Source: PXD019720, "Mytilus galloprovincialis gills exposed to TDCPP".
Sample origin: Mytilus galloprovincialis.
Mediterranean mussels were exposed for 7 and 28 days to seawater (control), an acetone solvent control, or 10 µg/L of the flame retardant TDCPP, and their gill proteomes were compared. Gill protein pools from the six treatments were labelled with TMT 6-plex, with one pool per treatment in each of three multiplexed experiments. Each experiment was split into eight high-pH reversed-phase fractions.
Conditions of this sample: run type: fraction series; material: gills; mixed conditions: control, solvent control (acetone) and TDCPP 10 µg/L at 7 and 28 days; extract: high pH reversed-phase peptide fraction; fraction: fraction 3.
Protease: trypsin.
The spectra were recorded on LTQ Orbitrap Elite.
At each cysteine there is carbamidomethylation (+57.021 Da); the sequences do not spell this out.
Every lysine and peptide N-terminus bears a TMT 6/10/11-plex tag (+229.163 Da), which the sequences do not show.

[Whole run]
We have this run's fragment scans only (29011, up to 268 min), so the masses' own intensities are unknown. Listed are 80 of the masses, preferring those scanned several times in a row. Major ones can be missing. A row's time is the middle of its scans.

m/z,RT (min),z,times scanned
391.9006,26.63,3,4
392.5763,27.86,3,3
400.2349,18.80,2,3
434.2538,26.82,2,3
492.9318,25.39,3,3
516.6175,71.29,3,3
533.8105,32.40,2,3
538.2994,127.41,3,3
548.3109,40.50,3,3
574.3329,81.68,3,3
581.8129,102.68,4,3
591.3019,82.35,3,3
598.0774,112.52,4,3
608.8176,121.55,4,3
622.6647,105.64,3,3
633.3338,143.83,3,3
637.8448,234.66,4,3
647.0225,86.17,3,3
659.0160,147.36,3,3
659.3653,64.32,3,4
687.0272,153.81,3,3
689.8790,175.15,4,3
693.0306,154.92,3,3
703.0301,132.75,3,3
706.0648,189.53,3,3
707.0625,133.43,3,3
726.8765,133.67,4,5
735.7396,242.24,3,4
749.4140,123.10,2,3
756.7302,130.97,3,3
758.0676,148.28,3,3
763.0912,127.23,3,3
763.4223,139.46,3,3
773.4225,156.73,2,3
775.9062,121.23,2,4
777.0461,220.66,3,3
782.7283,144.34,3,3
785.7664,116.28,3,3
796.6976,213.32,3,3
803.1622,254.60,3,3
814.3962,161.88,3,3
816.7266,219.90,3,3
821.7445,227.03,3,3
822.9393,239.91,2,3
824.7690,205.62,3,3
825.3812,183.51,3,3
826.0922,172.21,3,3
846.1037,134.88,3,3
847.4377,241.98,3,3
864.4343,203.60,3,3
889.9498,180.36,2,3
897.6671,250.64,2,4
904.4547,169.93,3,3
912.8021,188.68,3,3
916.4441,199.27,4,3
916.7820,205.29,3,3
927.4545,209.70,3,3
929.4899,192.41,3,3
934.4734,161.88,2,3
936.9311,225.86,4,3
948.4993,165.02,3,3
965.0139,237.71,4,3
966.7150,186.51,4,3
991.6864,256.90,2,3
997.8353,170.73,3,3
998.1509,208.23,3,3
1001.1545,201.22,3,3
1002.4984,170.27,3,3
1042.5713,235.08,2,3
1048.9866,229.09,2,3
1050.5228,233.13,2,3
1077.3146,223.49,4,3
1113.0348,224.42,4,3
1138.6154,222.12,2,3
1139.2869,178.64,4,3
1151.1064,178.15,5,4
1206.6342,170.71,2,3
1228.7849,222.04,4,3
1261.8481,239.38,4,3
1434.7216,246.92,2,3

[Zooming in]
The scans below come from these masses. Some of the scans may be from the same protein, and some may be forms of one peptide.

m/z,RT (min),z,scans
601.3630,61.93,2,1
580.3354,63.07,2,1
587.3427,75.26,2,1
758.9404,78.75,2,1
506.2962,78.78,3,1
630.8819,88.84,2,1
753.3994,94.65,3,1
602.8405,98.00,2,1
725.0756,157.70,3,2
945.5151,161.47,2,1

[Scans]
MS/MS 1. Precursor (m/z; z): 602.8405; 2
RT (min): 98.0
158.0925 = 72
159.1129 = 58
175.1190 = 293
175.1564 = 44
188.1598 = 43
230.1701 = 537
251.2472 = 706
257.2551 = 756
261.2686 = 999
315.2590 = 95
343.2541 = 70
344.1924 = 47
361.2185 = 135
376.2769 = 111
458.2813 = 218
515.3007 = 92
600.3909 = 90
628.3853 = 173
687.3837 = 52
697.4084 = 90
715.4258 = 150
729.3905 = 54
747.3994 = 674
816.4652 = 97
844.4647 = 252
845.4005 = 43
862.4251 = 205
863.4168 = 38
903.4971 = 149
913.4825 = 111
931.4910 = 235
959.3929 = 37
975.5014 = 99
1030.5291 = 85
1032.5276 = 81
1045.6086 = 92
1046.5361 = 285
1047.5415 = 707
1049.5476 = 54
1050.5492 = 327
Explained peaks: 175.12 -> y_1 +R; 361.22 -> y_3 +SV; 747.40 -> y_7; 862.43 -> y_8 +D; 343.25 -> b_1 +I; 458.28 -> b_2 +D; 515.30 -> b_3 +G; 628.39 -> b_4 +L; 715.43 -> b_5 +S; 844.46 -> b_6 +E; 931.49 -> b_7 +S; 158.09 -> y_1-17; 344.19 -> y_3-17; 729.39 -> y_7-18; 845.40 -> y_8-17; 697.41 -> b_5-18; 913.48 -> b_7-18; 315.26 -> a_1; 600.39 -> a_4; 816.47 -> a_6; 903.50 -> a_7; 230.17 -> intact tag
Peptide call: IDGLSESVR
Probability: 0.99
Protein: TLDc domain-containing protein (MGAL_10B090142, A0A8B6D4H3)

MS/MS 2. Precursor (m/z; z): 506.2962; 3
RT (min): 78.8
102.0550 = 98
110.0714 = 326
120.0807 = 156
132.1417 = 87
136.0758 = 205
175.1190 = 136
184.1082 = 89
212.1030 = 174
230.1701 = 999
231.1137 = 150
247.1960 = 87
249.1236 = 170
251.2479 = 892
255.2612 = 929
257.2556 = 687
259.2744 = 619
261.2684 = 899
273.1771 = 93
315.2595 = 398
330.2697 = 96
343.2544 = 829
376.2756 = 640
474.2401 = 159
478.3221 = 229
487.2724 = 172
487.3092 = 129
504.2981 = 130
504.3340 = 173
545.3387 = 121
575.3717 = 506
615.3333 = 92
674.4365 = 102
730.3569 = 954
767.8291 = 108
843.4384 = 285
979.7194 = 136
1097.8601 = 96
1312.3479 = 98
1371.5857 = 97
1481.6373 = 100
Explained peaks: 376.28 -> y_1 +K; 504.33 -> y_2 +Q; 575.37 -> y_3 +A; 674.44 -> y_4 +V; 487.27 -> b_2 +EQ; 615.33 -> b_3 +Q; 730.36 -> b_4 +D; 843.44 -> b_5 +L; 487.31 -> y_2-17; 102.06 -> Imm-E; 230.17 -> intact tag
Peptide call: EQQDLVAQK
Probability: 0.99
Protein: CCDC81 HU domain-containing protein (MGAL_10B040399, A0A8B6F1W6)

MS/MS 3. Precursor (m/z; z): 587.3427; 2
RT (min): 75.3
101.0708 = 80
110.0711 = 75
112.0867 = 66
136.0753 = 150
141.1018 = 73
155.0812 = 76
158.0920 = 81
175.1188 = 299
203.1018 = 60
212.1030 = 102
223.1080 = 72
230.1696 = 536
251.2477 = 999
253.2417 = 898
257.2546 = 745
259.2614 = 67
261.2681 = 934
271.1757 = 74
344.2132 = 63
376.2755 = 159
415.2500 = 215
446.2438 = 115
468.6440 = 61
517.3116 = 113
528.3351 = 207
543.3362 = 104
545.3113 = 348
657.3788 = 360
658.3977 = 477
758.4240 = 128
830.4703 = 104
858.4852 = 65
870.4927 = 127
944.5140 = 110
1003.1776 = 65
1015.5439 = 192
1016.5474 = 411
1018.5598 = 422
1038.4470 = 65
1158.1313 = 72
Explained peaks: 175.12 -> y_1 +R; 517.31 -> y_4 +TQL; 830.47 -> y_7 +ALE; 344.21 -> b_1 +N; 415.25 -> b_2 +A; 528.34 -> b_3 +L; 657.38 -> b_4 +E; 758.42 -> b_5 +T; 158.09 -> y_1-17; 271.18 -> y_2-17; 101.07 -> Imm-Q; 112.09 -> Imm-R-17; 230.17 -> intact tag
Peptide call: NALETQLR
Probability: 0.99
Protein: CCDC81 HU domain-containing protein (MGAL_10B040399, A0A8B6F1W6)

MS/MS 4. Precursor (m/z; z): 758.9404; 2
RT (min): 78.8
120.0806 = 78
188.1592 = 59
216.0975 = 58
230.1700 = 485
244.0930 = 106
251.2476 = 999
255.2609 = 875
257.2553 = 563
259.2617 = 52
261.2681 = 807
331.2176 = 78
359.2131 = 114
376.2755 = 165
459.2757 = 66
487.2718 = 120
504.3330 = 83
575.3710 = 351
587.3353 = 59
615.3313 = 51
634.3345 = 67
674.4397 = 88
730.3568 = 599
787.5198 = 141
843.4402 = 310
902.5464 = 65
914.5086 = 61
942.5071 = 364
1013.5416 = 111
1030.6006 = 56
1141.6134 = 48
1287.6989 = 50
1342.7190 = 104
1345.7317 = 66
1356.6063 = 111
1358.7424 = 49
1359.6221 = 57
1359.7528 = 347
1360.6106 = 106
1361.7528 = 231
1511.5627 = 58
The same neutral mass as scan 2, in a different charge state and at about the same time. Recurring here: scan 2's b_2, b_3, b_4, b_5, y_1, y_2, y_3 and y_4.
Explained peaks: 376.28 -> y_1 +K; 504.33 -> y_2 +Q; 575.37 -> y_3 +A; 674.44 -> y_4 +V; 787.52 -> y_5 +L; 902.55 -> y_6 +D; 1030.60 -> y_7 +Q; 359.21 -> b_1 +E; 487.27 -> b_2 +Q; 615.33 -> b_3 +Q; 730.36 -> b_4 +D; 843.44 -> b_5 +L; 942.51 -> b_6 +V; 1013.54 -> b_7 +A; 1141.61 -> b_8 +Q; 331.22 -> a_1; 459.28 -> a_2; 587.34 -> a_3; 914.51 -> a_6; 230.17 -> intact tag
Peptide call: EQQDLVAQK
Probability: 0.99
Protein: CCDC81 HU domain-containing protein (MGAL_10B040399, A0A8B6F1W6)

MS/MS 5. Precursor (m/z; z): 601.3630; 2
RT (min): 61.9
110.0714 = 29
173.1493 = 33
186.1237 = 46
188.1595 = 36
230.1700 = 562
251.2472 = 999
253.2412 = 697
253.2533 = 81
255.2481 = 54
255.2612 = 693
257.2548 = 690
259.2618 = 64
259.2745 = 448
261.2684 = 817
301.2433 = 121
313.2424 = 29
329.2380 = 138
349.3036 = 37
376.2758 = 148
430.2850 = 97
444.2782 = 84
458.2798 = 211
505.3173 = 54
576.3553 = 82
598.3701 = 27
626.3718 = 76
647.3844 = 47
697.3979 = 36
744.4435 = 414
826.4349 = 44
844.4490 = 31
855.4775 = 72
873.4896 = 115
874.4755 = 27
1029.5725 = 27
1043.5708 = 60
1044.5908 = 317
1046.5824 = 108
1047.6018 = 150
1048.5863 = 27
Explained peaks: 376.28 -> y_1 +K; 505.32 -> y_2 +E; 576.36 -> y_3 +A; 647.38 -> y_4 +A; 744.44 -> y_5 +P; 873.49 -> y_6 +E; 329.24 -> b_1 +V; 458.28 -> b_2 +E; 626.37 -> b_4 +PA; 697.40 -> b_5 +A; 855.48 -> y_6-18; 301.24 -> a_1; 430.29 -> a_2; 230.17 -> intact tag
Peptide call: VEPAAEK
Probability: 0.99
Protein: AP-1 complex subunit beta-1 (MGAL_10B027472, A0A8B6DB68)

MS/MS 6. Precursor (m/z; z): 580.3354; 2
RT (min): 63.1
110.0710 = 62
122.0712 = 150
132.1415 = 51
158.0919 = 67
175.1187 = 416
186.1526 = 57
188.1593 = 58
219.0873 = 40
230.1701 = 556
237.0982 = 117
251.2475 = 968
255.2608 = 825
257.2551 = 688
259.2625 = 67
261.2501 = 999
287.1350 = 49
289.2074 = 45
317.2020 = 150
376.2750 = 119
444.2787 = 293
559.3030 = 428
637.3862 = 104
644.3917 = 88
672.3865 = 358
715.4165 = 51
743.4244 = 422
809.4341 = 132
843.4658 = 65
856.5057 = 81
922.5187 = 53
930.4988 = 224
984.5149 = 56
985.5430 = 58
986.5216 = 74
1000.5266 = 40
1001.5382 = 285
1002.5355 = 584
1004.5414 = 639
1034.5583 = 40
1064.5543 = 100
Explained peaks: 175.12 -> y_1 +R; 843.47 -> y_7; 317.20 -> b_1 +S; 559.30 -> b_3 +QN; 672.39 -> b_4 +L; 743.42 -> b_5 +A; 856.51 -> b_6 +L; 985.54 -> b_7 +E; 158.09 -> y_1-17; 287.14 -> y_2-17; 289.21 -> a_1; 644.39 -> a_4; 230.17 -> intact tag
Peptide call: SQNLALER
Probability: 0.99
Protein: Cilia- and flagella-associated protein 58 central coiled coil domain-containing protein (MGAL_10B051439, A0A8B6DNA9)

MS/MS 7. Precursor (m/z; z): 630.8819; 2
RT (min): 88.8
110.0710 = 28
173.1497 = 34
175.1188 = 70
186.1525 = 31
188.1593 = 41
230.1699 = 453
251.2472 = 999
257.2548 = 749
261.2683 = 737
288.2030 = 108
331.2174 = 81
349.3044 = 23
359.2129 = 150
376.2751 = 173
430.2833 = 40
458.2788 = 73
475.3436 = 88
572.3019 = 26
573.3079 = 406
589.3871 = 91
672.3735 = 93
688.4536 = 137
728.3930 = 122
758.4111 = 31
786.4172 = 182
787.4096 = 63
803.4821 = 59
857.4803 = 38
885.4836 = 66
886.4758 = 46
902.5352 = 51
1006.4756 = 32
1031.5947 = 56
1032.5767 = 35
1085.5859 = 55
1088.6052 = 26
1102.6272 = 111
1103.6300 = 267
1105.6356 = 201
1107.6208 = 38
Explained peaks: 376.28 -> y_1 +K; 475.34 -> y_2 +V; 589.39 -> y_3 +N; 688.45 -> y_4 +V; 803.48 -> y_5 +D; 359.21 -> b_1 +E; 458.28 -> b_2 +V; 573.31 -> b_3 +D; 672.37 -> b_4 +V; 786.42 -> b_5 +N; 885.48 -> b_6 +V; 331.22 -> a_1; 430.28 -> a_2; 230.17 -> intact tag
Peptide call: EVDVNVK
Probability: 0.99
Protein: Succinate--CoA ligase [ADP-forming] subunit beta, mitochondrial (MGAL_10B061959, A0A8B6DSZ3)

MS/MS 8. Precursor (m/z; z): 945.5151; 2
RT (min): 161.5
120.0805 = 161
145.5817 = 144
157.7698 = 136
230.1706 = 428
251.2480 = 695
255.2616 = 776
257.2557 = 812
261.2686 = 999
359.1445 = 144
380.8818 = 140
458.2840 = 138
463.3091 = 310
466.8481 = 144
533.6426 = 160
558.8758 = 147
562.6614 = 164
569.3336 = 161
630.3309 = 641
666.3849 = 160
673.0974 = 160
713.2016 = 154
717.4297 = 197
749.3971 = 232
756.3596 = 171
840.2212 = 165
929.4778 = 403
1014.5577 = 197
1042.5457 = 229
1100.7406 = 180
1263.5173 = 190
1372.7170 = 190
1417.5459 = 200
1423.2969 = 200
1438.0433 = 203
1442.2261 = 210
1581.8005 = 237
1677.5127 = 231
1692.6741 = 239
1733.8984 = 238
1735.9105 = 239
Explained peaks: 463.31 -> y_2 +SK; 749.40 -> y_6; 458.28 -> b_2 +DL; 630.33 -> b_4 +GD; 929.48 -> b_7 +IGE; 1042.55 -> b_8 +I; 230.17 -> intact tag
Peptide call: DLGDIGEIVGGGDSK
Probability: 0.90
Protein: Kinesin-like protein (MGAL_10B045046, A0A8B6GL53)

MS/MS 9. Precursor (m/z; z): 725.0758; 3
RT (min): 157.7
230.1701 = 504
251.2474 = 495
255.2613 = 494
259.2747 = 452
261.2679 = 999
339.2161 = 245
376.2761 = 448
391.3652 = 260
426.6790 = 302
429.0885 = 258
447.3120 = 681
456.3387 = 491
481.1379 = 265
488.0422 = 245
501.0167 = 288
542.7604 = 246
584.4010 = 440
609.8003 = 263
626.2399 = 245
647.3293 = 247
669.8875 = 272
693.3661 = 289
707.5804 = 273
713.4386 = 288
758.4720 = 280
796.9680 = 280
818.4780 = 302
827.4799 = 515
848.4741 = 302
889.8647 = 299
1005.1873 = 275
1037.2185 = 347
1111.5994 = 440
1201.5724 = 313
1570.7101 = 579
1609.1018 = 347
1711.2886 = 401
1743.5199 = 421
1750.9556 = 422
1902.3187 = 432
Explained peaks: 376.28 -> y_1 +K; 447.31 -> y_2 +A; 818.48 -> y_5 +EEI; 456.34 -> b_2 +LL; 584.40 -> b_3 +Q; 713.44 -> b_4 +E; 827.48 -> b_5 +N; 230.17 -> intact tag
Peptide call: LLQENVDSLNEEIAK
Probability: 0.90
Protein: Kinesin-like protein (MGAL_10B045046, A0A8B6GL53)

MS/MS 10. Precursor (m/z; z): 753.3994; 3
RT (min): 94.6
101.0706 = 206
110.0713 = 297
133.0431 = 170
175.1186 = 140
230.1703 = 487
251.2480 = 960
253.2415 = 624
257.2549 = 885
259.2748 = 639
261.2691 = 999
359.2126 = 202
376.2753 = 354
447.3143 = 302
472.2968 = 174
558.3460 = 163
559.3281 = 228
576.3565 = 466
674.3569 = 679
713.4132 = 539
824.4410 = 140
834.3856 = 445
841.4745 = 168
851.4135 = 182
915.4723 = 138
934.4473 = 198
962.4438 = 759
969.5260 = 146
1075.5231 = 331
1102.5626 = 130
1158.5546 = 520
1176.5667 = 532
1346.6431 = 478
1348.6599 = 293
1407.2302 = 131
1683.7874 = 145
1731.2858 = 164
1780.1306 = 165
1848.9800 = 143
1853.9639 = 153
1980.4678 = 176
Explained peaks: 376.28 -> y_1 +K; 447.31 -> y_2 +A; 576.36 -> y_3 +E; 713.41 -> y_4 +H; 841.47 -> y_5 +Q; 969.53 -> y_6 +Q; 359.21 -> b_1 +E; 472.30 -> b_2 +L; 559.33 -> b_3 +S; 674.36 -> b_4 +D; 834.39 -> b_5 +C; 962.44 -> b_6 +Q; 1075.52 -> b_7 +L; 1176.57 -> b_8 +T; 558.35 -> y_3-18; 824.44 -> y_5-17; 1158.55 -> b_8-18; 934.45 -> a_6; 101.07 -> Imm-Q; 110.07 -> Imm-H; 133.04 -> Imm-C(cam); 230.17 -> intact tag
Peptide call: ELSDCQLTIQQHEAK
Probability: 0.99
Protein: Kinesin-like protein (MGAL_10B045046, A0A8B6GL53)

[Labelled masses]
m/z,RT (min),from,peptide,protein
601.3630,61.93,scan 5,VEPAAEK,AP-1 complex subunit beta-1 (A0A8B6DB68)
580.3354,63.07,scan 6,SQNLALER,Cilia- and flagella-associated protein 58 central coiled coil domain-containing protein (A0A8B6DNA9)
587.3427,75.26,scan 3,NALETQLR,CCDC81 HU domain-containing protein (A0A8B6F1W6)
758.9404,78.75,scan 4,EQQDLVAQK,CCDC81 HU domain-containing protein (A0A8B6F1W6)
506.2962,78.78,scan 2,EQQDLVAQK,CCDC81 HU domain-containing protein (A0A8B6F1W6)
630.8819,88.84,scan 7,EVDVNVK,"Succinate--CoA ligase [ADP-forming] subunit beta, mitochondrial (A0A8B6DSZ3)"
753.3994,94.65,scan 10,ELSDCQLTIQQHEAK,Kinesin-like protein (A0A8B6GL53)
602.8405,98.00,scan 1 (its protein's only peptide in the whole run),IDGLSESVR,TLDc domain-containing protein (A0A8B6D4H3) (rests on one peptide)
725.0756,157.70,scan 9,LLQENVDSLNEEIAK,Kinesin-like protein (A0A8B6GL53)
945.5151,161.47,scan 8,DLGDIGEIVGGGDSK,Kinesin-like protein (A0A8B6GL53)

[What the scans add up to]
- Scans 2, 3 and 4: 2 peptides of CCDC81 HU domain-containing protein (MGAL_10B040399, A0A8B6F1W6). These scans cover residues 493-500 and 539-547 of its 659 residues.
- Scans 8, 9 and 10: 3 peptides of Kinesin-like protein (MGAL_10B045046, A0A8B6GL53). These scans cover residues 570-584, 638-652 and 669-683 of its 963 residues.